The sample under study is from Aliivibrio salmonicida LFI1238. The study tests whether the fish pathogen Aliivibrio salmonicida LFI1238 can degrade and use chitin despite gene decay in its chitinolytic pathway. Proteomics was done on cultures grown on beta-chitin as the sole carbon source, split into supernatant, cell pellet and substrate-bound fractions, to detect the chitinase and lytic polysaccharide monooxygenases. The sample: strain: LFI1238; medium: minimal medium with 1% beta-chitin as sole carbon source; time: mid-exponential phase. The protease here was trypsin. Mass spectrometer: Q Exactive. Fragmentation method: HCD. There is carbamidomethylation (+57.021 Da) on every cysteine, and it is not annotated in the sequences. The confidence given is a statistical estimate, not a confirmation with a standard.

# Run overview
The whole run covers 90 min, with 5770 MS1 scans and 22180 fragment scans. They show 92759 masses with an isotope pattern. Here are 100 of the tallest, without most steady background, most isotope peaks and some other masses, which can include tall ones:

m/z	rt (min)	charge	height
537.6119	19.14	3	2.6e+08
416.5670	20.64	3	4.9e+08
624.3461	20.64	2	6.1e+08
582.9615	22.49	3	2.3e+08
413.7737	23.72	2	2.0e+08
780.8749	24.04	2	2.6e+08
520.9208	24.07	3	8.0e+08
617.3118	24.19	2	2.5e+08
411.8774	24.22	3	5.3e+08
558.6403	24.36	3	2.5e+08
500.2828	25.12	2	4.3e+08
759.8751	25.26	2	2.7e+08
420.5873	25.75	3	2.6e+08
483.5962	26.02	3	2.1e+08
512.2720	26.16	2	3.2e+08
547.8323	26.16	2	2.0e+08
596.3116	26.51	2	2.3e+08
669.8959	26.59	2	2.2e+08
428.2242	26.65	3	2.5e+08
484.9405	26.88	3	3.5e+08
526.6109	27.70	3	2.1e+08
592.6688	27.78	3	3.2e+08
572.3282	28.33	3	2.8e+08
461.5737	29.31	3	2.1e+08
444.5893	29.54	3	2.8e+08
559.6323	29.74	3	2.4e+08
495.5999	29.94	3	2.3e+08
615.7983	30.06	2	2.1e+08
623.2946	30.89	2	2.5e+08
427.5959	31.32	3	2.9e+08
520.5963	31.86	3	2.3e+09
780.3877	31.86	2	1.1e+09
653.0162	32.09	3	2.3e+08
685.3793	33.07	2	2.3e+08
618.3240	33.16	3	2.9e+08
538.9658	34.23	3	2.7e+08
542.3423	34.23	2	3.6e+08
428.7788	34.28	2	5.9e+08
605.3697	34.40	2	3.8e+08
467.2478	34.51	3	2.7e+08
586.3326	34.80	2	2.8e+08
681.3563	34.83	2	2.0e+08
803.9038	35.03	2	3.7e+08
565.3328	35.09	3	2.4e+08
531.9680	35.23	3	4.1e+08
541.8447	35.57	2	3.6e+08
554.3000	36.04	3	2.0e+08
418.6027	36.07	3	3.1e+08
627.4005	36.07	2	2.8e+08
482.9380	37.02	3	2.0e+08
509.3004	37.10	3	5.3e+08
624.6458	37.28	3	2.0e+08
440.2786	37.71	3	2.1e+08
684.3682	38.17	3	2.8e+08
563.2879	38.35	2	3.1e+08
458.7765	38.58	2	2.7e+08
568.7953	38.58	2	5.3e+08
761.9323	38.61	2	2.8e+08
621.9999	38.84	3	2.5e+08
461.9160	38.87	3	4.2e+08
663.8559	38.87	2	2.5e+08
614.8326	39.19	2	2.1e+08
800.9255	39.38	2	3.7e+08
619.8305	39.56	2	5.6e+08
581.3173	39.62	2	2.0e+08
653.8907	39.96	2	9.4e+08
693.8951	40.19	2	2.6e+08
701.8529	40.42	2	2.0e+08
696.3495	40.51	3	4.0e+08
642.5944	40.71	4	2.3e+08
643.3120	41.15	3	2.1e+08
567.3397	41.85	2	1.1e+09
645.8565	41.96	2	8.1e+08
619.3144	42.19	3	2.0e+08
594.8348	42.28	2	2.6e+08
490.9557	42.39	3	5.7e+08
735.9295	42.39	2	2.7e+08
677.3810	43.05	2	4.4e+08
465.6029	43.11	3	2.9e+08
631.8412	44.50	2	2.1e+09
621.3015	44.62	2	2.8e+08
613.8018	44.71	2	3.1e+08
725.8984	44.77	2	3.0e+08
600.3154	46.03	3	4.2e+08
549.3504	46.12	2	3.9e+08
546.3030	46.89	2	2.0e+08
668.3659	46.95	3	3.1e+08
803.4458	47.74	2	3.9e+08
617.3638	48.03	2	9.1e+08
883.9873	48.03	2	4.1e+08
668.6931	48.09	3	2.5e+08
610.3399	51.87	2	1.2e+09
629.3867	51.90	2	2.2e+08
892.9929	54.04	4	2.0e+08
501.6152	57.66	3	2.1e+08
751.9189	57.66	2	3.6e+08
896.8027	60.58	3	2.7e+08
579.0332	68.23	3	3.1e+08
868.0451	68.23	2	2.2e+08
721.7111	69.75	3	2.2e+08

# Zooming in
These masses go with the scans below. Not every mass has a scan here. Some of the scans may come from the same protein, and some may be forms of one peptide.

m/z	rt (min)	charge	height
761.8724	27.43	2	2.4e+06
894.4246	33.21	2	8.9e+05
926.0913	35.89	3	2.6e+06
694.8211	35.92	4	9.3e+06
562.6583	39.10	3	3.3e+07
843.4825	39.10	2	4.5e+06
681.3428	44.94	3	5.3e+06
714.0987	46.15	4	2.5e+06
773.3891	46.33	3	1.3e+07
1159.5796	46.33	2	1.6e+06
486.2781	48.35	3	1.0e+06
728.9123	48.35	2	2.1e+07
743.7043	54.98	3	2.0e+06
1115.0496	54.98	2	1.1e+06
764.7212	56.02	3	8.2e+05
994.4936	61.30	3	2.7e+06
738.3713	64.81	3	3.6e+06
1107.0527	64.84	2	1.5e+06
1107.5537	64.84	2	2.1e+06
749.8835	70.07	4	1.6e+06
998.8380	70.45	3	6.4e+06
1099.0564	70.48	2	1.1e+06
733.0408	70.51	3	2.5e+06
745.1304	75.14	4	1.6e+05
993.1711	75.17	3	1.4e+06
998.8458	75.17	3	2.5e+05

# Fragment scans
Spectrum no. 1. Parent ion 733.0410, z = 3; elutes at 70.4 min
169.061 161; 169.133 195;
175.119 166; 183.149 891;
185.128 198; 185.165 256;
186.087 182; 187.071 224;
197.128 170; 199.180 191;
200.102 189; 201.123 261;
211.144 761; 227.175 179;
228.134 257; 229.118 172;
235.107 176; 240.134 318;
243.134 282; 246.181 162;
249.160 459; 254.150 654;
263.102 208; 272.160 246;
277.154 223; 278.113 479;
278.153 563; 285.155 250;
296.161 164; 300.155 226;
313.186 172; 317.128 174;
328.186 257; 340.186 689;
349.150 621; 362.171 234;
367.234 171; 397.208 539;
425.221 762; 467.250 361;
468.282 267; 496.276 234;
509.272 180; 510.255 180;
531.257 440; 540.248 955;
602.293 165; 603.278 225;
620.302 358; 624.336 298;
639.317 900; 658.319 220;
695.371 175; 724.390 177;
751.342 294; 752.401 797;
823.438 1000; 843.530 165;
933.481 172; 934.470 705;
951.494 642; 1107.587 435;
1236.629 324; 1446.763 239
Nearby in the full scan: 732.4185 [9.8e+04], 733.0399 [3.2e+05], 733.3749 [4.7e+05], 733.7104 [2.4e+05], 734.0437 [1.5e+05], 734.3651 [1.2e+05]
Candidate: ASIYNAMPLEGVQALVDFMK [confident]
Protein: Phosphoserine aminotransferase (serC, B6EHR4)
Ion assignments: 169.061 internal-EG-18 | 183.149 internal-PL-28 | 185.128 internal-AL | 186.087 internal-NA | 187.071 internal-EG | 200.102 internal-QA | 201.123 internal-SI | 211.144 internal-PL | 228.134 internal-VQ | 235.107 internal-DF-28 | 243.134 internal-LE | 249.160 internal-IY-28 | 254.150 b3-18 | 263.102 internal-DF | 272.160 b3 | 277.154 internal-IY | 278.113 internal-YN | 278.153 y2 | 285.155 internal-GVQ | 300.155 internal-LEG | 313.186 internal-QAL | 317.128 internal-NAM | 328.186 internal-LVD | 340.186 internal-PLE | 349.150 internal-YNA | 362.171 internal-VDF | 397.208 internal-PLEG | 425.221 y3 | 467.250 y8-18^2+ | 496.276 internal-PLEGV | 531.257 b5-18 | 540.248 y4 | 602.293 b6-18 | 603.278 b6-17 | 620.302 b6 | 624.336 internal-PLEGVQ | 639.317 y5 | 751.342 b7 | 752.401 y6 | 823.438 y7 | 933.481 y8-18 | 934.470 y8-17 | 951.494 y8 | 1107.587 y10 | 1236.629 y11 | 1446.763 y13

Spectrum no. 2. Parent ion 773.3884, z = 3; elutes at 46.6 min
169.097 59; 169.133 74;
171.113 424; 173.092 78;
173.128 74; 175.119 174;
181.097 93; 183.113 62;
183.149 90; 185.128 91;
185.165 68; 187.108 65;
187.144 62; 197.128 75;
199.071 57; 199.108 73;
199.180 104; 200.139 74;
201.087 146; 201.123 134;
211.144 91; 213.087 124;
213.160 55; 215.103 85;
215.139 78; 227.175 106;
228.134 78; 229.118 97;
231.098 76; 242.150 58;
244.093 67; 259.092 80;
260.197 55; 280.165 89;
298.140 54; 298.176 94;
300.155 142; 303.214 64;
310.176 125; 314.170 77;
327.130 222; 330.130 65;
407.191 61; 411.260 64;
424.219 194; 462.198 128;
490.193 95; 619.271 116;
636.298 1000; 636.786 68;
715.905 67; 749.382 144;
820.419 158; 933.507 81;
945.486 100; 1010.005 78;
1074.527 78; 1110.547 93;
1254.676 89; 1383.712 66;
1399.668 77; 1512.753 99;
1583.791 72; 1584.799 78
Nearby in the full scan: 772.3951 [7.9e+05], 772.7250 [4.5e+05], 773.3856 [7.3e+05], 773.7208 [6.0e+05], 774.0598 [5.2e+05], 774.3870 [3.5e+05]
Candidate: VAEESEQDLRDLLAIPDNYK [confident]
Protein: Phosphoserine aminotransferase (serC, B6EHR4)
Ion assignments: 171.113 b2 | 173.092 internal-AE-28 | 183.149 internal-IP-28 | 185.128 internal-LA | 199.180 internal-LL-28 | 201.087 internal-AE | 201.123 internal-DL-28 | 211.144 internal-IP | 213.087 internal-PD | 227.175 internal-LL | 229.118 internal-DL | 231.098 internal-EE-28 | 244.093 internal-QD | 259.092 internal-EE | 300.155 b3 | 310.176 y2 | 327.130 internal-PDN | 330.130 internal-AEE | 407.191 y3-17 | 424.219 y3 | 490.193 internal-PDNY | 619.271 y5-17 | 636.298 y5 | 636.786 b11^2+ | 715.905 y12^2+ | 749.382 y6 | 820.419 y7 | 933.507 y8 | 945.486 y16^2+ | 1010.005 y17^2+ | 1074.527 y18^2+

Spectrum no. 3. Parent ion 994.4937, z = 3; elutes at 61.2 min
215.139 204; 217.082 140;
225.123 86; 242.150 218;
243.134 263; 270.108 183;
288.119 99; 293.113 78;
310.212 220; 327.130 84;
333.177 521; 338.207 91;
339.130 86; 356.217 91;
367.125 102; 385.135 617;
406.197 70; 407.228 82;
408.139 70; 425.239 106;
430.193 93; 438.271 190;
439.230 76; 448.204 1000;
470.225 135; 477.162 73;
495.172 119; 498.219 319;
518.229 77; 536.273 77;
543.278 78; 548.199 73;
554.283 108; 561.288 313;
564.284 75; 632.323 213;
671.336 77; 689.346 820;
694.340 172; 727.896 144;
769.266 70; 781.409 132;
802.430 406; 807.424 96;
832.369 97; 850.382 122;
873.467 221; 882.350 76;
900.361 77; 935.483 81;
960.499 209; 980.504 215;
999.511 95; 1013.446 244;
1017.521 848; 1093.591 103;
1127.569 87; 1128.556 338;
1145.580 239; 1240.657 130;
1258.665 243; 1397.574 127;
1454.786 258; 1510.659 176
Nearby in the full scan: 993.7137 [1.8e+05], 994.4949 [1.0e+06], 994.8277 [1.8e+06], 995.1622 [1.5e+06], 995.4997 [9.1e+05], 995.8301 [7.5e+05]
Candidate: none found

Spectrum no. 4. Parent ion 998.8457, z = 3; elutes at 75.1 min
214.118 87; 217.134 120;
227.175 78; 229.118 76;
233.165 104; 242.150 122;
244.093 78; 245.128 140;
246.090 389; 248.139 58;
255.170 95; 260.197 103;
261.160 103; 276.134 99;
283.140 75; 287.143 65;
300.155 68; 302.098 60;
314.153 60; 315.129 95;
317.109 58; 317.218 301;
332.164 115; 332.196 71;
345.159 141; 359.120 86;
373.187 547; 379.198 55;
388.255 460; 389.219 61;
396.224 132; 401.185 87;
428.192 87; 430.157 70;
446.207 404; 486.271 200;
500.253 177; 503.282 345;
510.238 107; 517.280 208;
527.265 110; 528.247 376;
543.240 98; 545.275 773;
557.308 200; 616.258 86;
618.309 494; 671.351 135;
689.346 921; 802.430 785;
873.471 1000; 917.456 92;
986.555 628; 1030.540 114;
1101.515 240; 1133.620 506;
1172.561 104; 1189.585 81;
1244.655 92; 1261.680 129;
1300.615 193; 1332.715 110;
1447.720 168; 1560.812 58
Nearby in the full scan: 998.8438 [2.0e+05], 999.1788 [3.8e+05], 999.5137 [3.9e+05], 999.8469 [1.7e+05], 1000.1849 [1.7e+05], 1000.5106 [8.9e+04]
Candidate: SLMNVP[+15.9949]FQLANSDLDAQFLALADDAGLK via the M+1 peak [probable]
Protein: Phosphoserine aminotransferase (serC, B6EHR4)
Ion assignments: 214.118 internal-NV | 229.118 internal-DL | 233.165 internal-FL-28 | 242.150 internal-QL | 244.093 internal-DAG | 246.090 internal-MN | 248.139 internal-FQ-28 | 260.197 y2 | 261.160 internal-FL | 276.134 internal-FQ | 300.155 internal-LDA | 302.098 internal-ADD | 314.153 b3-18 | 315.129 internal-DAQ | 317.109 internal-NSD | 317.218 y3 | 332.164 b3 | 332.196 internal-FLA | 345.159 internal-MNV | 359.120 internal-DDAG | 388.255 y4 | 389.219 internal-FQL | 428.192 b4-18 | 446.207 b4 | 503.282 y5 | 517.280 a5 | 527.265 b5-18 | 528.247 b5-17 | 545.275 b5 | 618.309 y6 | 689.346 y7 | 802.430 y8 | 873.471 y9 | 986.555 y10 | 1133.620 y11 | 1244.655 y12-17 | 1261.680 y12 | 1332.715 y13 | 1560.812 y15

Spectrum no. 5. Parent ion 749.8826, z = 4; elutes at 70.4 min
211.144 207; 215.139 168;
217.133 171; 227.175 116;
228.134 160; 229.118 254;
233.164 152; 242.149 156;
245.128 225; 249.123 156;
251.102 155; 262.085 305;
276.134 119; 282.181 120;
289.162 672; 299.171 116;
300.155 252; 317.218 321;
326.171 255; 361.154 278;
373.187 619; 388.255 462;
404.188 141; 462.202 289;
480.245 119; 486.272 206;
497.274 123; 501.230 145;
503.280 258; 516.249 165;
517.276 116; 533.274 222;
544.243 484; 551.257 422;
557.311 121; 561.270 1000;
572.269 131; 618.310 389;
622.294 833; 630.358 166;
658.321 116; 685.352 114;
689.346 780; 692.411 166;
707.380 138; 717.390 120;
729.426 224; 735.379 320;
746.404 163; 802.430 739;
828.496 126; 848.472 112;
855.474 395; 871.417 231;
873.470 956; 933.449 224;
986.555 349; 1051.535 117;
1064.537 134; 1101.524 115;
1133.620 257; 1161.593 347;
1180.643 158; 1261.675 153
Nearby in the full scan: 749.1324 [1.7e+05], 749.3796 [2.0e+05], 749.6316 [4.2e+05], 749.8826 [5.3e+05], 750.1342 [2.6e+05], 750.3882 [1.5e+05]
Candidate: SLM[+15.9949]NVPFQLANSDLDAQFLALADDAGLK via the M+3 peak [confident]
Protein: Phosphoserine aminotransferase (serC, B6EHR4)
Ion assignments: 217.133 internal-PF-28 | 229.118 internal-DL | 242.149 internal-QL | 245.128 internal-PF | 262.085 internal-M[+15.9949]N | 276.134 internal-FQ | 299.171 internal-LAN | 300.155 internal-LDA | 317.218 y3 | 361.154 internal-M[+15.9949]NV | 373.187 internal-PFQ | 388.255 y4 | 462.202 b4 | 486.272 internal-PFQL | 497.274 b5-64 | 503.280 y5 | 533.274 a5 | 544.243 b5-17 | 557.311 internal-PFQLA | 561.270 b5 | 618.310 y6 | 658.321 b6 | 689.346 y7 | 802.430 y8 | 873.470 y9 | 933.449 b8 | 986.555 y10 | 1133.620 y11 | 1261.675 y12

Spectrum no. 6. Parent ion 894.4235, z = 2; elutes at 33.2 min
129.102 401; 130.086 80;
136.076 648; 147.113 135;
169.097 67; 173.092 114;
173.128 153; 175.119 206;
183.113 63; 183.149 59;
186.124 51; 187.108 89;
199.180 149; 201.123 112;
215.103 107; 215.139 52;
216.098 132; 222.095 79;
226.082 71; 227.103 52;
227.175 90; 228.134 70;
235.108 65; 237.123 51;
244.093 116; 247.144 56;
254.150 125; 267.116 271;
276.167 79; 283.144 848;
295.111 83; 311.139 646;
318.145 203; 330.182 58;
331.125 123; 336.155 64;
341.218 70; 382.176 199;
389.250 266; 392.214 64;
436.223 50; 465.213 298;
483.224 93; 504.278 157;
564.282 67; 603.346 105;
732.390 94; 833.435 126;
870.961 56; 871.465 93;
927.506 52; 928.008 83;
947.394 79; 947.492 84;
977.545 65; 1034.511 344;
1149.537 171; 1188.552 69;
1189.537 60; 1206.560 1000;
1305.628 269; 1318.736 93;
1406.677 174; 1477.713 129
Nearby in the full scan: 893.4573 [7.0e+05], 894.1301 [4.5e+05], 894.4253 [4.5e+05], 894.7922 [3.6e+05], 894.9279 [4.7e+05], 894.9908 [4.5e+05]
Candidate: FYATVGDSNTEVDLTR [confident]
Protein: Maltoporin (Outer membrane protein S) (lamB, B6EGW7)
Ion assignments: 136.076 Imm-Y | 173.092 internal-AT | 173.128 internal-TV-28 | 175.119 y1 | 183.113 internal-TV-18 | 187.108 internal-VD-28 | 201.123 internal-TV | 215.103 internal-VD | 215.139 internal-LT | 216.098 internal-NT | 235.108 internal-YA | 276.167 y2 | 283.144 a2 | 311.139 b2 | 318.145 internal-YAT-18 | 336.155 internal-YAT | 382.176 b3 | 389.250 y3 | 465.213 b4-18 | 483.224 b4 | 504.278 y4 | 564.282 b5-18 | 603.346 y5 | 732.390 y6 | 833.435 y7 | 1034.511 y9 | 1149.537 y10 | 1188.552 y11-18 | 1189.537 y11-17 | 1206.560 y11 | 1305.628 y12 | 1406.677 y13 | 1477.713 y14

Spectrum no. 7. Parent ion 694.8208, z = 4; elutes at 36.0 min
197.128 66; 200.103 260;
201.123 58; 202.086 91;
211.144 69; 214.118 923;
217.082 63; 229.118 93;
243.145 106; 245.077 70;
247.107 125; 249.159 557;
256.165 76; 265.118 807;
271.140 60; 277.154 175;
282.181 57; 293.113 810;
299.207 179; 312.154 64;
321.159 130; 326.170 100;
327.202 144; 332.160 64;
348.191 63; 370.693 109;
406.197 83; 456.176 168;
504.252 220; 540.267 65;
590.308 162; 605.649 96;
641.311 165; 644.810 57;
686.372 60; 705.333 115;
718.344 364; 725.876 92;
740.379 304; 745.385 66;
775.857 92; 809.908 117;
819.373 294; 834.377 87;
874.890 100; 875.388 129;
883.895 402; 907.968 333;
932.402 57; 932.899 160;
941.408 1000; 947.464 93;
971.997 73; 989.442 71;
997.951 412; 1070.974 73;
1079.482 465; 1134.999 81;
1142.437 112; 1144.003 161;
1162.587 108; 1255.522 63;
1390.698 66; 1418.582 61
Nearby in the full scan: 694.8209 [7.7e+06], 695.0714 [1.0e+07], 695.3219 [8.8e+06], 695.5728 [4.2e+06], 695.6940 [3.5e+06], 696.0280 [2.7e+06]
Candidate: AAALYEYIDESDFYRNDVHTNNR [confident]
Protein: Phosphoserine aminotransferase (serC, B6EHR4)
Ion assignments: 201.123 internal-ID-28 | 214.118 b3 | 217.082 internal-ES | 229.118 internal-ID | 245.077 internal-DE | 249.159 internal-LY-28 | 256.165 internal-AAL | 265.118 internal-YE-28 | 277.154 internal-LY | 293.113 internal-YE | 299.207 a4 | 312.154 y5-18^2+ | 321.159 y5^2+ | 327.202 b4 | 348.191 internal-ALY | 370.693 y6^2+ | 406.197 internal-LYE | 456.176 internal-YEY | 504.252 y4 | 641.311 y5 | 644.810 y10^2+ | 718.344 y11^2+ | 740.379 y6 | 775.857 y12^2+ | 819.373 y13^2+ | 874.890 y14-18^2+ | 875.388 y14-17^2+ | 883.895 y14^2+ | 932.402 y15-18^2+ | 932.899 y15-17^2+ | 941.408 y15^2+ | 989.442 y16-17^2+ | 997.951 y16^2+ | 1070.974 y17-17^2+ | 1079.482 y17^2+ | 1134.999 y18-18^2+ | 1144.003 y18^2+

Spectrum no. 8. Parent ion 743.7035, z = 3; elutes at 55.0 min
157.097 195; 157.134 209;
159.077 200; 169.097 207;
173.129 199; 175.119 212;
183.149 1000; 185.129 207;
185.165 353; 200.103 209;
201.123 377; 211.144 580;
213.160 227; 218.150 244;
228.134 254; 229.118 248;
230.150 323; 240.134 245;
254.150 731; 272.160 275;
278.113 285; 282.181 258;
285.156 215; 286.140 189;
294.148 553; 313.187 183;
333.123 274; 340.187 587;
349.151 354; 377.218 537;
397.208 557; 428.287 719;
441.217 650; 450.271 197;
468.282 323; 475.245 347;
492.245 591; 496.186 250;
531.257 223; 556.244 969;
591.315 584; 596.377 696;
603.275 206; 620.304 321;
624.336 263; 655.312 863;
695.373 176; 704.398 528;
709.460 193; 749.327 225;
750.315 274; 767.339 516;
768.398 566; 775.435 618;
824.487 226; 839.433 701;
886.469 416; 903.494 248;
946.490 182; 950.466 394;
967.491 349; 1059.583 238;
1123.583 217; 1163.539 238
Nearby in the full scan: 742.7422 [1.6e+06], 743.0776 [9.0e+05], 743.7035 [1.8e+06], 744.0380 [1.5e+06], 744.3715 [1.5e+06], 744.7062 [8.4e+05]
Candidate: ASIYNAM[+15.9949]PLEGVQALVDFM[+15.9949]K [confident]
Protein: Phosphoserine aminotransferase (serC, B6EHR4)
Ion assignments: 159.077 b2 | 230.150 y2-64 | 254.150 b3-18 | 272.160 b3 | 285.156 internal-GVQ | 286.140 internal-EGV | 294.148 y2 | 313.187 internal-QAL | 333.123 internal-NAM[+15.9949] | 340.187 internal-PLE | 349.151 internal-YNA | 377.218 y3-64 | 397.208 internal-PLEG | 441.217 y3 | 475.245 y8-18^2+ | 492.245 y4-64 | 496.186 internal-YNAM[+15.9949] | 531.257 b5-18 | 556.244 y4 | 591.315 y5-64 | 603.275 b6-17 | 620.304 b6 | 624.336 internal-PLEGVQ | 655.312 y5 | 704.398 y6-64 | 749.327 b7-18 | 750.315 b7-17 | 767.339 b7 | 768.398 y6 | 775.435 y7-64 | 839.433 y7 | 903.494 y8-64 | 950.466 y8-17 | 967.491 y8 | 1059.583 y10-64 | 1123.583 y10 | 1163.539 b11

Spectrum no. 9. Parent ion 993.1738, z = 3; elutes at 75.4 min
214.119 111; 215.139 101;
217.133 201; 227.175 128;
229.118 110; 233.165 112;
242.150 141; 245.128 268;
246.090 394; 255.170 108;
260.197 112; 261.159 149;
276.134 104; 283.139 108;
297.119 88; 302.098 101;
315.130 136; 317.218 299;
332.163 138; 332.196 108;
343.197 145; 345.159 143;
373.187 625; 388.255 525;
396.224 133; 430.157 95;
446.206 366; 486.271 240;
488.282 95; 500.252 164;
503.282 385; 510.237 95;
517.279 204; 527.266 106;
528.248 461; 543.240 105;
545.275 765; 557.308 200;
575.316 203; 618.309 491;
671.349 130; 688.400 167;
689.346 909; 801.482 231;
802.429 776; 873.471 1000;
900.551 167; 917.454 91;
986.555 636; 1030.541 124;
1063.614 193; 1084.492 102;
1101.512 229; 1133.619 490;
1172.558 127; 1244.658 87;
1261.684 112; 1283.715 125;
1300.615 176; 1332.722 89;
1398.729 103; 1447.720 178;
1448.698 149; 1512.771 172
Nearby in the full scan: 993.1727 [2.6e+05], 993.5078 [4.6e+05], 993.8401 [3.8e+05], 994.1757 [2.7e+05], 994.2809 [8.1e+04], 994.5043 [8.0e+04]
Candidate: SLMNVPFQLANSDLDAQFLALADDAGLK [confident]
Protein: Phosphoserine aminotransferase (serC, B6EHR4)
Ion assignments: 214.119 internal-NV | 217.133 internal-PF-28 | 229.118 internal-DL | 233.165 internal-FL-28 | 242.150 internal-QL | 245.128 internal-PF | 246.090 internal-MN | 260.197 y2 | 261.159 internal-FL | 276.134 internal-FQ | 302.098 internal-ADD | 315.130 internal-DAQ | 317.218 y3 | 332.163 b3 | 332.196 internal-FLA | 345.159 internal-MNV | 373.187 internal-PFQ | 388.255 y4 | 446.206 b4 | 486.271 internal-PFQL | 503.282 y5 | 517.279 a5 | 527.266 b5-18 | 528.248 b5-17 | 545.275 b5 | 557.308 internal-PFQLA | 618.309 y6 | 671.349 internal-PFQLAN | 689.346 y7 | 802.429 y8 | 873.471 y9 | 917.454 b8 | 986.555 y10 | 1030.541 b9 | 1133.619 y11 | 1244.658 y12-17 | 1261.684 y12 | 1332.722 y13

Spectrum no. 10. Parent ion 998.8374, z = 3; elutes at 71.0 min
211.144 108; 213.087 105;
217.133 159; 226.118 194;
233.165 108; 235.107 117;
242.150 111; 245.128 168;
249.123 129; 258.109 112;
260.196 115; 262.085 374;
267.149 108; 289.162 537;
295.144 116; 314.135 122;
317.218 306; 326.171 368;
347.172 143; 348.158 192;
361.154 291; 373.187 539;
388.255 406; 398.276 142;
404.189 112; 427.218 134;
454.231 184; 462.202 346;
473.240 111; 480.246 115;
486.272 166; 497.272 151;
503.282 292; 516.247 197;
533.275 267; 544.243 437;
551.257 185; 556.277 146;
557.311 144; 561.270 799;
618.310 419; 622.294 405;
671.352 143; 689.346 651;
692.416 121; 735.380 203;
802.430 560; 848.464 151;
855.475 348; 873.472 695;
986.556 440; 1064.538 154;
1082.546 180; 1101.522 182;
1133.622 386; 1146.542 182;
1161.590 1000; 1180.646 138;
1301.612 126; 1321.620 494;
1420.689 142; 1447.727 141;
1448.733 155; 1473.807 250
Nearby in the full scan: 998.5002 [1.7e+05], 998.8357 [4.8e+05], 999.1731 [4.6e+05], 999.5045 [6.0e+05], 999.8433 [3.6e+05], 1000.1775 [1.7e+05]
Candidate: SLM[+15.9949]NVPFQLANSDLDAQFLALADDAGLK via the M+1 peak [probable]
Protein: Phosphoserine aminotransferase (serC, B6EHR4)
Ion assignments: 242.150 internal-AGL | 260.196 y2 | 317.218 y3 | 347.172 internal-AQF | 348.158 b3 | 361.154 internal-M[+15.9949]NV | 373.187 internal-PFQ | 388.255 y4 | 462.202 b4 | 486.272 internal-PFQL | 497.272 b5-64 | 503.282 y5 | 533.275 a5 | 544.243 b5-17 | 557.311 internal-PFQLA | 561.270 b5 | 618.310 y6 | 671.352 internal-PFQLAN | 689.346 y7 | 802.430 y8 | 873.472 y9 | 986.556 y10 | 1133.622 y11 | 1301.612 b12-17

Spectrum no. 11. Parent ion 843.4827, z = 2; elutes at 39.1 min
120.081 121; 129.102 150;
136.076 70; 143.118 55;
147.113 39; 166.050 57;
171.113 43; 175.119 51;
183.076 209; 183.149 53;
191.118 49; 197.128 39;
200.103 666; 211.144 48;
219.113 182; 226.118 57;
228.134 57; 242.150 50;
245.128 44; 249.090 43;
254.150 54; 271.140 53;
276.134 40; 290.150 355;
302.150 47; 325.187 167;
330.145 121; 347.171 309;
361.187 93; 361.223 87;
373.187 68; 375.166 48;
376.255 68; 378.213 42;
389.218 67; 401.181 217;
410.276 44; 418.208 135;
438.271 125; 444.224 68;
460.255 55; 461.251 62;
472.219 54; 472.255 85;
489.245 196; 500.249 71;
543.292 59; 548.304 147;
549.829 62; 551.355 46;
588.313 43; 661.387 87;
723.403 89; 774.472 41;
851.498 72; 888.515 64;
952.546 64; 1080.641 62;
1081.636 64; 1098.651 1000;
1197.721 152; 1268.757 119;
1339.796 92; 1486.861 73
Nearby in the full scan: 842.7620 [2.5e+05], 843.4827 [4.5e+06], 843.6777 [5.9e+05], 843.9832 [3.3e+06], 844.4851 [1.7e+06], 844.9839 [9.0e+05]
Candidate: AQFAAVPLNLLGDKTK [confident]
Protein: Phosphoserine aminotransferase (serC, B6EHR4)
Ion assignments: 120.081 Imm-F | 129.102 y1-18 | 143.118 internal-AV-28 | 147.113 y1 | 171.113 internal-AV | 183.076 b2-17 | 183.149 internal-PL-28 | 191.118 internal-FA-28 | 197.128 internal-VP | 200.103 b2 | 211.144 internal-PL | 219.113 internal-FA | 228.134 internal-LN | 242.150 internal-AAV | 276.134 internal-QF | 290.150 internal-FAA | 325.187 internal-PLN | 330.145 b3-17 | 347.171 b3 | 376.255 y3 | 389.218 internal-FAAV | 401.181 b4-17 | 418.208 b4 | 438.271 internal-PLNL | 461.251 a5 | 472.219 b5-17 | 489.245 b5 | 548.304 y5 | 549.829 y10^2+ | 551.355 internal-PLNLL | 588.313 b6 | 661.387 y6 | 774.472 y7 | 888.515 y8 | 1080.641 y10-18 | 1081.636 y10-18 iso1 | 1098.651 y10 | 1197.721 y11 | 1268.757 y12 | 1339.796 y13 | 1486.861 y14

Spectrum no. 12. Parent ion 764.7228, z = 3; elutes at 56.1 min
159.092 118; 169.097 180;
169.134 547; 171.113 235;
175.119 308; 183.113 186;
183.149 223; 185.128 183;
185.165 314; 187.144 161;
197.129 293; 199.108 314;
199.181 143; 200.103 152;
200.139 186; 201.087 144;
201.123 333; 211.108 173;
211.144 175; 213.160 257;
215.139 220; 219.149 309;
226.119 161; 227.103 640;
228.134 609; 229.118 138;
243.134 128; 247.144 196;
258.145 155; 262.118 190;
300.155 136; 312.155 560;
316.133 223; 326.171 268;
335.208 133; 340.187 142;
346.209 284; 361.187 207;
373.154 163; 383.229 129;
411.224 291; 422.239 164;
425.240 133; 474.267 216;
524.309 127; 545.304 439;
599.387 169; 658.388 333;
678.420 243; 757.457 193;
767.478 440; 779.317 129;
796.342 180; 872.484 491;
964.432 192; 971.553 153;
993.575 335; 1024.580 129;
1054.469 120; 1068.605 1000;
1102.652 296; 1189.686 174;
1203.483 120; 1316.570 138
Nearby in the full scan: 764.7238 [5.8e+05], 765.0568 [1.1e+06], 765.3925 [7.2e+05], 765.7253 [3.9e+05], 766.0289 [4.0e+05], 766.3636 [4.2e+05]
Candidate: VFNFCAGPAM[+15.9949]LPVDVLAQAQK [confident]
Protein: Phosphoserine aminotransferase (serC, B6EHR4)
Ion assignments: 219.149 a2 | 226.119 internal-AGP | 247.144 b2 | 258.145 y2-17 | 312.155 internal-PVD | 316.133 internal-PAM[+15.9949] | 346.209 y3 | 361.187 b3 | 373.154 internal-GPAM[+15.9949] | 411.224 internal-PVDV | 425.240 internal-LPVD | 474.267 y4 | 524.309 internal-PVDVL | 545.304 y5 | 658.388 y6 | 757.457 y7 | 779.317 b7-17 | 796.342 b7 | 872.484 y8 | 964.432 b9 | 971.553 y9 | 1068.605 y10

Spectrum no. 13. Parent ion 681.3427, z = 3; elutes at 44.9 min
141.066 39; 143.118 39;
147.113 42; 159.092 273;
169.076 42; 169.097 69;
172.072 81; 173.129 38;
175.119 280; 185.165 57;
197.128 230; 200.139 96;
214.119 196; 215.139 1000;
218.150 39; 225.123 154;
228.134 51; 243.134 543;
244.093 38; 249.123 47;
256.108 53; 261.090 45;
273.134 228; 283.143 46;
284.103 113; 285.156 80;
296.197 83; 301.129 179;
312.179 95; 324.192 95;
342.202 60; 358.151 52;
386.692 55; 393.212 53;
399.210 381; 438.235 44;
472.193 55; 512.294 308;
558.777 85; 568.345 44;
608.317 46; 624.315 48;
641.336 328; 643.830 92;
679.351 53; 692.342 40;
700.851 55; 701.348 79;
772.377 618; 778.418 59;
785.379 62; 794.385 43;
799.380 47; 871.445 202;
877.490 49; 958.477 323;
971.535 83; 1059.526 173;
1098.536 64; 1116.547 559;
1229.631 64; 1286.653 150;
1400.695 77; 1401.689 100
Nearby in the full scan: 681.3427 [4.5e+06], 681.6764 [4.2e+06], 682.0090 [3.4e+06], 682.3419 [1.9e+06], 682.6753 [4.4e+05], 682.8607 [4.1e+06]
Candidate: ELVNWNGLGTSVMEISHR [confident]
Protein: Phosphoserine aminotransferase (serC, B6EHR4)
Ion assignments: 159.092 Imm-W | 172.072 internal-NG | 175.119 y1 | 214.119 internal-VN | 215.139 a2 | 225.123 b2-18 | 228.134 internal-GLG | 243.134 b2 | 261.090 internal-ME | 273.134 internal-NW-28 | 285.156 internal-NGL | 301.129 internal-NW | 312.179 y2 | 324.192 b3-18 | 342.202 b3 | 358.151 internal-WNG | 386.692 y6^2+ | 399.210 y3 | 438.235 b4-18 | 472.193 internal-NWNG | 512.294 y4 | 558.777 y10^2+ | 624.315 b5-18 | 641.336 y5 | 643.830 y12^2+ | 692.342 y13-17^2+ | 700.851 y13^2+ | 701.348 y13^2+ iso1 | 772.377 y6 | 785.379 y14-17^2+ | 871.445 y7 | 958.477 y8 | 1059.526 y9 | 1098.536 y10-18 | 1116.547 y10 | 1229.631 y11 | 1286.653 y12 | 1400.695 y13 | 1401.689 b13
Apparently also in the isolation window: EFNEALVHQVVVAYAAGAR, 3+, precursor 682.02. Ions: 608.317 y6 | 679.351 y7 | 778.418 y8 | 877.490 y9

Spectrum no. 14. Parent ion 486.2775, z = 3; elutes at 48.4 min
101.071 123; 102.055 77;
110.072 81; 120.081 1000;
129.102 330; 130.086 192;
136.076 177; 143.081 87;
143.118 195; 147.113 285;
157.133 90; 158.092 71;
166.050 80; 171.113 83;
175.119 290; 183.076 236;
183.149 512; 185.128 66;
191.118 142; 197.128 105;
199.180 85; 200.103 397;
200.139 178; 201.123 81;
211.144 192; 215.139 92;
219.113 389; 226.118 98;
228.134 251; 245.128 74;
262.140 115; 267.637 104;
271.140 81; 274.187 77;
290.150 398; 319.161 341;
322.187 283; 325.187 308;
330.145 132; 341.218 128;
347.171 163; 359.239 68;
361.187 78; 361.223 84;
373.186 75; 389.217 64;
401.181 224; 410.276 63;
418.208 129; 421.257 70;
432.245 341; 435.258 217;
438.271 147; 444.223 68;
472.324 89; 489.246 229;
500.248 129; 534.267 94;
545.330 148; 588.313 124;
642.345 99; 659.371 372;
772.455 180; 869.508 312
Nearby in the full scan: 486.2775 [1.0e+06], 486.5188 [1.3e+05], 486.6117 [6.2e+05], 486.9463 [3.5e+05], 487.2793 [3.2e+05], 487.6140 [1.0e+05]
Relative to scan 11, the neutral mass is about 229.14 Da lighter. Recurring here: that scan's b2, b3, b4, b5, b6 and y1. Shifted by that mass: that scan's y5 to 319.161 (y3 here), y6 to 432.245 (y4 here), y7 to 545.330 (y5 here), y8 to 659.371 (y6 here), y10 to 869.508 (y8 here).
Candidate: AQFAAVPLNLLGDK [confident]
Protein: Phosphoserine aminotransferase (serC, B6EHR4)
Ion assignments: 101.071 Imm-Q | 120.081 Imm-F | 129.102 y1-18 | 130.086 y1-17 | 143.081 internal-AA | 143.118 internal-AV-28 | 147.113 y1 | 171.113 internal-AV | 183.076 b2-17 | 183.149 internal-PL-28 | 191.118 internal-FA-28 | 197.128 internal-VP | 200.103 b2 | 200.139 internal-LN-28 | 211.144 internal-PL | 219.113 internal-FA | 228.134 internal-LN | 262.140 y2 | 290.150 internal-FAA | 319.161 y3 | 325.187 internal-PLN | 330.145 b3-17 | 341.218 internal-LNL | 347.171 b3 | 389.217 internal-FAAV | 401.181 b4-17 | 418.208 b4 | 432.245 y4 | 435.258 y8^2+ | 438.271 internal-PLNL | 489.246 b5 | 545.330 y5 | 588.313 b6 | 642.345 y6-17 | 659.371 y6 | 772.455 y7 | 869.508 y8

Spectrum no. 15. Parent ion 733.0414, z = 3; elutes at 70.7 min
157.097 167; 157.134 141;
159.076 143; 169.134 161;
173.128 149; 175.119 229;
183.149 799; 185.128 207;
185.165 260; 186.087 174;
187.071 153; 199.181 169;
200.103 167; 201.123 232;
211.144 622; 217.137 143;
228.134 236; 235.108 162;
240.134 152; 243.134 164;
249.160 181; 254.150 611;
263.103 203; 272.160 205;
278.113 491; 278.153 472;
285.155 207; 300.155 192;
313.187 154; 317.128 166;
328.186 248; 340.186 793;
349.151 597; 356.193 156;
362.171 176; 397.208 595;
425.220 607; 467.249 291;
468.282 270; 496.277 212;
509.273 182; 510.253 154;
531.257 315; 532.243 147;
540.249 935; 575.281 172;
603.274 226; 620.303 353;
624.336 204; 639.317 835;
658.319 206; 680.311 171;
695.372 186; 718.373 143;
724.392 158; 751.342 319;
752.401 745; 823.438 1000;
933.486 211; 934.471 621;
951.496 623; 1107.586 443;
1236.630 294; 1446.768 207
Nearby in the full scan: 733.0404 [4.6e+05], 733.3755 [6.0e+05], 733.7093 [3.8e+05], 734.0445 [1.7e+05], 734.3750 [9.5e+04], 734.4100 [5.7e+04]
The same precursor as scan 1 and at about the same time. Shared peaks include scan 1's y4, y5, y6, y7, y8, y10, y11 and y13.
Candidate: ASIYNAMPLEGVQALVDFMK [confident]
Protein: Phosphoserine aminotransferase (serC, B6EHR4)
Ion assignments: 157.097 internal-GV | 157.134 internal-AL-28 | 159.076 b2 | 173.128 internal-SI-28 | 183.149 internal-PL-28 | 185.128 internal-AL | 186.087 internal-NA | 187.071 internal-EG | 200.103 internal-QA | 201.123 internal-SI | 211.144 internal-PL | 228.134 internal-VQ | 235.108 internal-DF-28 | 243.134 internal-LE | 254.150 b3-18 | 263.103 internal-DF | 272.160 b3 | 278.113 internal-YN | 278.153 y2 | 285.155 internal-GVQ | 300.155 internal-LEG | 313.187 internal-QAL | 317.128 internal-NAM | 328.186 internal-LVD | 340.186 internal-PLE | 349.151 internal-YNA | 356.193 internal-GVQA | 362.171 internal-VDF | 397.208 internal-PLEG | 425.220 y3 | 467.249 y8-18^2+ | 496.277 internal-PLEGV | 531.257 b5-18 | 532.243 b5-17 | 540.249 y4 | 603.274 b6-17 | 620.303 b6 | 624.336 internal-PLEGVQ | 639.317 y5 | 751.342 b7 | 752.401 y6 | 823.438 y7 | 933.486 y8-18 | 934.471 y8-17 | 951.496 y8 | 1107.586 y10 | 1236.630 y11 | 1446.768 y13

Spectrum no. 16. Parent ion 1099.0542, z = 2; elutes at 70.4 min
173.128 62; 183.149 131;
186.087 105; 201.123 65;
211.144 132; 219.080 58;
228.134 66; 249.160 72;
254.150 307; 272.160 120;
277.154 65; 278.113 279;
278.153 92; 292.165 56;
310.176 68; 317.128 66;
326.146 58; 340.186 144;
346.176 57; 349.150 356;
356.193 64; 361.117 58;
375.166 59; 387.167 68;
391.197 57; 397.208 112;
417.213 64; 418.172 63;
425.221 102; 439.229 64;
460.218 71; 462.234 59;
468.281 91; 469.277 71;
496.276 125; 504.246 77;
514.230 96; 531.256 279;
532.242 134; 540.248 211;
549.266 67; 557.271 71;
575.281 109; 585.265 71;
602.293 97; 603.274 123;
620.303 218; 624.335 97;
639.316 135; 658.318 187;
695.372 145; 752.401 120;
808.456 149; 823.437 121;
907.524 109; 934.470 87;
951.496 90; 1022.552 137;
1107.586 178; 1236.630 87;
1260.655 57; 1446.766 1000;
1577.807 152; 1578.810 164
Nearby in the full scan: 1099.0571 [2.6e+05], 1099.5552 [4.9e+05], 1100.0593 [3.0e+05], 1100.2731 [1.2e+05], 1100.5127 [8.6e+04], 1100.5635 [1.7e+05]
Same neutral mass as scan 1, at another charge and at about the same time. The peaks in common include that scan's y4, y5, y6, y7, y8, y10, y11 and y13.
Candidate: ASIYNAMPLEGVQALVDFMK [confident]
Protein: Phosphoserine aminotransferase (serC, B6EHR4)
Ion assignments: 173.128 internal-SI-28 | 183.149 internal-PL-28 | 186.087 internal-NA | 201.123 internal-SI | 211.144 internal-PL | 228.134 internal-VQ | 249.160 internal-IY-28 | 254.150 b3-18 | 272.160 b3 | 277.154 internal-IY | 278.113 internal-YN | 278.153 y2 | 317.128 internal-NAM | 340.186 internal-PLE | 349.150 internal-YNA | 356.193 internal-GVQA | 391.197 internal-IYN | 397.208 internal-PLEG | 417.213 b4-18 | 425.221 y3 | 462.234 internal-IYNA | 496.276 internal-PLEGV | 531.256 b5-18 | 532.242 b5-17 | 540.248 y4 | 549.266 b5 | 602.293 b6-18 | 603.274 b6-17 | 620.303 b6 | 624.335 internal-PLEGVQ | 639.316 y5 | 752.401 y6 | 823.437 y7 | 934.470 y8-17 | 951.496 y8 | 1107.586 y10 | 1236.630 y11 | 1446.766 y13 | 1577.807 y14 | 1578.810 y14 iso1

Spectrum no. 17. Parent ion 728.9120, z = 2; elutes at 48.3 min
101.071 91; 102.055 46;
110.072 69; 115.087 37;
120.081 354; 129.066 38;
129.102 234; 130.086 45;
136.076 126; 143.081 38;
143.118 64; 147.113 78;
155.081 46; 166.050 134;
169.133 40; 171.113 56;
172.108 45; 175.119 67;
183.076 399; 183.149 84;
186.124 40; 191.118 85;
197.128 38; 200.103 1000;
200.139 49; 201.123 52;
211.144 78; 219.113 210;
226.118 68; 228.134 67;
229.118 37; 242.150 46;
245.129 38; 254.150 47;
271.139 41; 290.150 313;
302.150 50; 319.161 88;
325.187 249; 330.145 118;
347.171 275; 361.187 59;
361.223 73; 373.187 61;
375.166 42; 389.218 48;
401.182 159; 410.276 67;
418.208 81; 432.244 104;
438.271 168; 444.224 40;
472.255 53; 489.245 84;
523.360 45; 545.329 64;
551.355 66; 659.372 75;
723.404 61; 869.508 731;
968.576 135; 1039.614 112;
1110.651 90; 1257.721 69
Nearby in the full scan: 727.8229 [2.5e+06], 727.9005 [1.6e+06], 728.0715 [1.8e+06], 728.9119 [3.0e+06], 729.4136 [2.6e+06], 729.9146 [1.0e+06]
The same neutral mass as scan 14, at another charge and at about the same time. Shared peaks include scan 14's b4, b5, y1, y3, y4, y5, y6 and y8.
Candidate: AQFAAVPLNLLGDK [confident]
Protein: Phosphoserine aminotransferase (serC, B6EHR4)
Ion assignments: 101.071 Imm-Q | 115.087 internal-AA-28 | 120.081 Imm-F | 129.102 y1-18 | 130.086 y1-17 | 143.081 internal-AA | 143.118 internal-AV-28 | 147.113 y1 | 169.133 internal-VP-28 | 171.113 internal-AV | 172.108 a2 | 183.076 b2-17 | 183.149 internal-PL-28 | 191.118 internal-FA-28 | 197.128 internal-VP | 200.103 b2 | 200.139 internal-LN-28 | 211.144 internal-PL | 219.113 internal-FA | 228.134 internal-LN | 242.150 internal-AAV | 290.150 internal-FAA | 319.161 y3 | 325.187 internal-PLN | 330.145 b3-17 | 347.171 b3 | 389.218 internal-FAAV | 401.182 b4-17 | 418.208 b4 | 432.244 y4 | 438.271 internal-PLNL | 489.245 b5 | 545.329 y5 | 551.355 internal-PLNLL | 659.372 y6 | 869.508 y8 | 968.576 y9 | 1039.614 y10 | 1110.651 y11 | 1257.721 y12

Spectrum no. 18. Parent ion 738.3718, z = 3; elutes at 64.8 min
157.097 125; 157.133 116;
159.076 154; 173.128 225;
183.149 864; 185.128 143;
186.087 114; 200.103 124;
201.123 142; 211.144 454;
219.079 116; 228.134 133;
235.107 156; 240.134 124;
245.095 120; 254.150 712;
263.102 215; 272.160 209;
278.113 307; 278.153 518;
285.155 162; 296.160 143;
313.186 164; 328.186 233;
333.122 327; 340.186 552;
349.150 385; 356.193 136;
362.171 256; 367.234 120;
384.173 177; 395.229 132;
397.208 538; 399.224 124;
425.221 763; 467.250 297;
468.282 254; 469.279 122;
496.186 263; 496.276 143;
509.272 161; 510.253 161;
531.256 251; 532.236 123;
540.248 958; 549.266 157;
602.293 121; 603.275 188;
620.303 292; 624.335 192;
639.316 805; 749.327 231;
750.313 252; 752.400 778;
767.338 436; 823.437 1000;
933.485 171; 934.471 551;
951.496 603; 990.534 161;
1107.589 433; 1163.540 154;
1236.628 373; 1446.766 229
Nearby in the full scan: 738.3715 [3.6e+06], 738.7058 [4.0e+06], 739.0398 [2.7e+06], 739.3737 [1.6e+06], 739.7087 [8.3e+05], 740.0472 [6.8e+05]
Compared with scan 8, this peptide measures about 16.00 Da lighter. Shared peaks include that scan's b2, b3, b6, b7 and b11. Shifted by that mass: scan 8's y2 to 278.153, y3 to 425.221, y4 to 540.248, y5 to 639.316, y6 to 752.400.
Candidate: ASIYNAM[+15.9949]PLEGVQALVDFMK [confident]
Protein: Phosphoserine aminotransferase (serC, B6EHR4)
Ion assignments: 157.097 internal-GV | 157.133 internal-AL-28 | 159.076 b2 | 173.128 internal-SI-28 | 183.149 internal-PL-28 | 185.128 internal-AL | 186.087 internal-NA | 200.103 internal-QA | 201.123 internal-SI | 211.144 internal-PL | 219.079 internal-AM[+15.9949] | 228.134 internal-VQ | 235.107 internal-DF-28 | 245.095 internal-M[+15.9949]P | 254.150 b3-18 | 263.102 internal-DF | 272.160 b3 | 278.113 internal-YN | 278.153 y2 | 285.155 internal-GVQ | 313.186 internal-QAL | 328.186 internal-LVD | 333.122 internal-NAM[+15.9949] | 340.186 internal-PLE | 349.150 internal-YNA | 356.193 internal-GVQA | 362.171 internal-VDF | 397.208 internal-PLEG | 399.224 internal-LEGV | 425.221 y3 | 467.250 y8-18^2+ | 496.186 internal-YNAM[+15.9949] | 496.276 internal-PLEGV | 531.256 b5-18 | 532.236 b5-17 | 540.248 y4 | 549.266 b5 | 602.293 b6-18 | 603.275 b6-17 | 620.303 b6 | 624.335 internal-PLEGVQ | 639.316 y5 | 749.327 b7-18 | 750.313 b7-17 | 752.400 y6 | 767.338 b7 | 823.437 y7 | 933.485 y8-18 | 934.471 y8-17 | 951.496 y8 | 1107.589 y10 | 1163.540 b11 | 1236.628 y11 | 1446.766 y13

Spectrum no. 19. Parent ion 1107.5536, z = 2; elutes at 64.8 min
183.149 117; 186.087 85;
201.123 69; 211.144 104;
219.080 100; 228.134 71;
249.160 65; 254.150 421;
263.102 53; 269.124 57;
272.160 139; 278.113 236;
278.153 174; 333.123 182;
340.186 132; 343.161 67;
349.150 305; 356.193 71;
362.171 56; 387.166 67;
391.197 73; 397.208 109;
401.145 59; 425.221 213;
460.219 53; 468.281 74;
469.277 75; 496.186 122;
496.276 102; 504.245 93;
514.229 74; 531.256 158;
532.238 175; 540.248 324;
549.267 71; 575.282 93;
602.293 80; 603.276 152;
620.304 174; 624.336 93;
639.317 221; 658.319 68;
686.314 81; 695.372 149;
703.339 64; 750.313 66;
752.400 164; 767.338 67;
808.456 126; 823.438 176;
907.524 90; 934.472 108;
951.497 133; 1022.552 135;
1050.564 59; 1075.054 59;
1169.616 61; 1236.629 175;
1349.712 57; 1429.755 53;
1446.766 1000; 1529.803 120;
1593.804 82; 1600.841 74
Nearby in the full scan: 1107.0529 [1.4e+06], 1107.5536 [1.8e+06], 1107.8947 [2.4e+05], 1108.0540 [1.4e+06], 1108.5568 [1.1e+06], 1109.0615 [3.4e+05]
Candidate: ASIYNAM[+15.9949]PLEGVQALVDFMK via the M+1 peak [confident]
Protein: Phosphoserine aminotransferase (serC, B6EHR4)
Ion assignments: 183.149 internal-PL-28 | 186.087 internal-NA | 201.123 internal-SI | 211.144 internal-PL | 219.080 internal-AM[+15.9949] | 228.134 internal-VQ | 254.150 b3-18 | 263.102 internal-DF | 272.160 b3 | 278.113 internal-YN | 278.153 y2 | 333.123 internal-NAM[+15.9949] | 340.186 internal-PLE | 349.150 internal-YNA | 356.193 internal-GVQA | 362.171 internal-VDF | 391.197 internal-IYN | 397.208 internal-PLEG | 425.221 y3 | 496.186 internal-YNAM[+15.9949] | 496.276 internal-PLEGV | 531.256 b5-18 | 532.238 b5-17 | 540.248 y4 | 549.267 b5 | 602.293 b6-18 | 603.276 b6-17 | 620.304 b6 | 624.336 internal-PLEGVQ | 639.317 y5 | 703.339 b7-64 | 750.313 b7-17 | 752.400 y6 | 767.338 b7 | 823.438 y7 | 934.472 y8-17 | 951.497 y8 | 1050.564 y9 | 1075.054 precursor-64^2+ | 1236.629 y11 | 1349.712 y12 | 1446.766 y13 | 1529.803 y14-64 | 1593.804 y14 | 1600.841 y15-64

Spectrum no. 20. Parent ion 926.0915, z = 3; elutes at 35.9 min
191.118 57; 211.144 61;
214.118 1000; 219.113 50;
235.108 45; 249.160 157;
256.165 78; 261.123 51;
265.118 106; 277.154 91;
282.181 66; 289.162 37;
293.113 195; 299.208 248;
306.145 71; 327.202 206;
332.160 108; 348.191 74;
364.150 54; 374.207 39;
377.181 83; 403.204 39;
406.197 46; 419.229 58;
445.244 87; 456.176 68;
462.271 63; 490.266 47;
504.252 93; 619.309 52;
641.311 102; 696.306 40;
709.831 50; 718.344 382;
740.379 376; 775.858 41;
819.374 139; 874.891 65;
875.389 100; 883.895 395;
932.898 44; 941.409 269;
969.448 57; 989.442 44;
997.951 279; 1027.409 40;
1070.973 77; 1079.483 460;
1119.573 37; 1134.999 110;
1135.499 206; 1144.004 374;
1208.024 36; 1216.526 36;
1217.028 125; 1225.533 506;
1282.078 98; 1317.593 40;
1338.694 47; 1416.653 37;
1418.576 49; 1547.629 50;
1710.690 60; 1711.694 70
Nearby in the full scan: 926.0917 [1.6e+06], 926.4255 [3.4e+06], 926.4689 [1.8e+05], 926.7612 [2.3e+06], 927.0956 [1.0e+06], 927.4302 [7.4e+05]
Same neutral mass as scan 7, at another charge and at about the same time. Recurring here: that scan's y11^2+, y12^2+, y13^2+, y14^2+, y15^2+, y16^2+, y17^2+ and y18^2+.
Candidate: AAALYEYIDESDFYRNDVHTNNR [confident]
Protein: Phosphoserine aminotransferase (serC, B6EHR4)
Ion assignments: 214.118 b3 | 249.160 internal-LY-28 | 256.165 internal-AAL | 265.118 internal-YE-28 | 277.154 internal-LY | 289.162 y2 | 293.113 internal-YE | 299.208 a4 | 327.202 b4 | 348.191 internal-ALY | 403.204 y3 | 406.197 internal-LYE | 419.229 internal-AALY | 456.176 internal-YEY | 462.271 a5 | 490.266 b5 | 504.252 y4 | 619.309 b6 | 641.311 y5 | 709.831 y11-17^2+ | 718.344 y11^2+ | 740.379 y6 | 775.858 y12^2+ | 819.374 y13^2+ | 874.891 y14-18^2+ | 875.389 y14-17^2+ | 883.895 y14^2+ | 932.898 y15-17^2+ | 941.409 y15^2+ | 969.448 y8 | 989.442 y16-17^2+ | 997.951 y16^2+ | 1070.973 y17-17^2+ | 1079.483 y17^2+ | 1134.999 y18-18^2+ | 1135.499 y18-17^2+ | 1144.004 y18^2+ | 1216.526 y19-18^2+ | 1217.028 y19-17^2+ | 1225.533 y19^2+ | 1282.078 y20^2+ | 1317.593 y21^2+

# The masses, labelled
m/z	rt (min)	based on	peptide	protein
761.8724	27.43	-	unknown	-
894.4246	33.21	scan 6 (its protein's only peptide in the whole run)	FYATVGDSNTEVDLTR	lamB (rests on one peptide)
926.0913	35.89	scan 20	AAALYEYIDESDFYRNDVHTNNR	serC
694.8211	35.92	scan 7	AAALYEYIDESDFYRNDVHTNNR	serC
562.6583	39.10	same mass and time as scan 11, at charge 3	AQFAAVPLNLLGDKTK	serC
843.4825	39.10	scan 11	AQFAAVPLNLLGDKTK	serC
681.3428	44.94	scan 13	ELVNWNGLGTSVMEISHR	serC
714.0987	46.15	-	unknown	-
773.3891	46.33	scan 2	VAEESEQDLRDLLAIPDNYK	serC
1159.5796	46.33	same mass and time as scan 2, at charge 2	VAEESEQDLRDLLAIPDNYK	serC
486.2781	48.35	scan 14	AQFAAVPLNLLGDK	serC
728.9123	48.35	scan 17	AQFAAVPLNLLGDK	serC
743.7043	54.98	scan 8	ASIYNAM[+15.9949]PLEGVQALVDFM[+15.9949]K	serC
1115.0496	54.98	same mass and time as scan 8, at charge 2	ASIYNAM[+15.9949]PLEGVQALVDFM[+15.9949]K	serC
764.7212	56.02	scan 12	VFNFCAGPAM[+15.9949]LPVDVLAQAQK	serC
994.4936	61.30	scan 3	unknown	-
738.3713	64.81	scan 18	ASIYNAM[+15.9949]PLEGVQALVDFMK	serC
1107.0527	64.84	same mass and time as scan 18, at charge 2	ASIYNAM[+15.9949]PLEGVQALVDFMK	serC
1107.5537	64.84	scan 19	ASIYNAM[+15.9949]PLEGVQALVDFMK via the M+1 peak	serC
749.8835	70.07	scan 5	SLM[+15.9949]NVPFQLANSDLDAQFLALADDAGLK via the M+3 peak	serC
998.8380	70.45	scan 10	SLM[+15.9949]NVPFQLANSDLDAQFLALADDAGLK via the M+1 peak	serC
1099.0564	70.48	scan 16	ASIYNAMPLEGVQALVDFMK	serC
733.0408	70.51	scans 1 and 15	ASIYNAMPLEGVQALVDFMK	serC
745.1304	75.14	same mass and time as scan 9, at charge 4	SLMNVPFQLANSDLDAQFLALADDAGLK	serC
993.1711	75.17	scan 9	SLMNVPFQLANSDLDAQFLALADDAGLK	serC
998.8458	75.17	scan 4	SLMNVP[+15.9949]FQLANSDLDAQFLALADDAGLK via the M+1 peak	serC

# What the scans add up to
- Scans 1, 2, 4, 5, 7, 8, 9, 10, 11, 12, 13, 14, 15, 16, 17, 18, 19 and 20: 8 peptides of Phosphoserine aminotransferase (serC, B6EHR4). These scans cover residues 4-42, 49-68, 78-93, 271-321 and 334-353 of its 360 residues.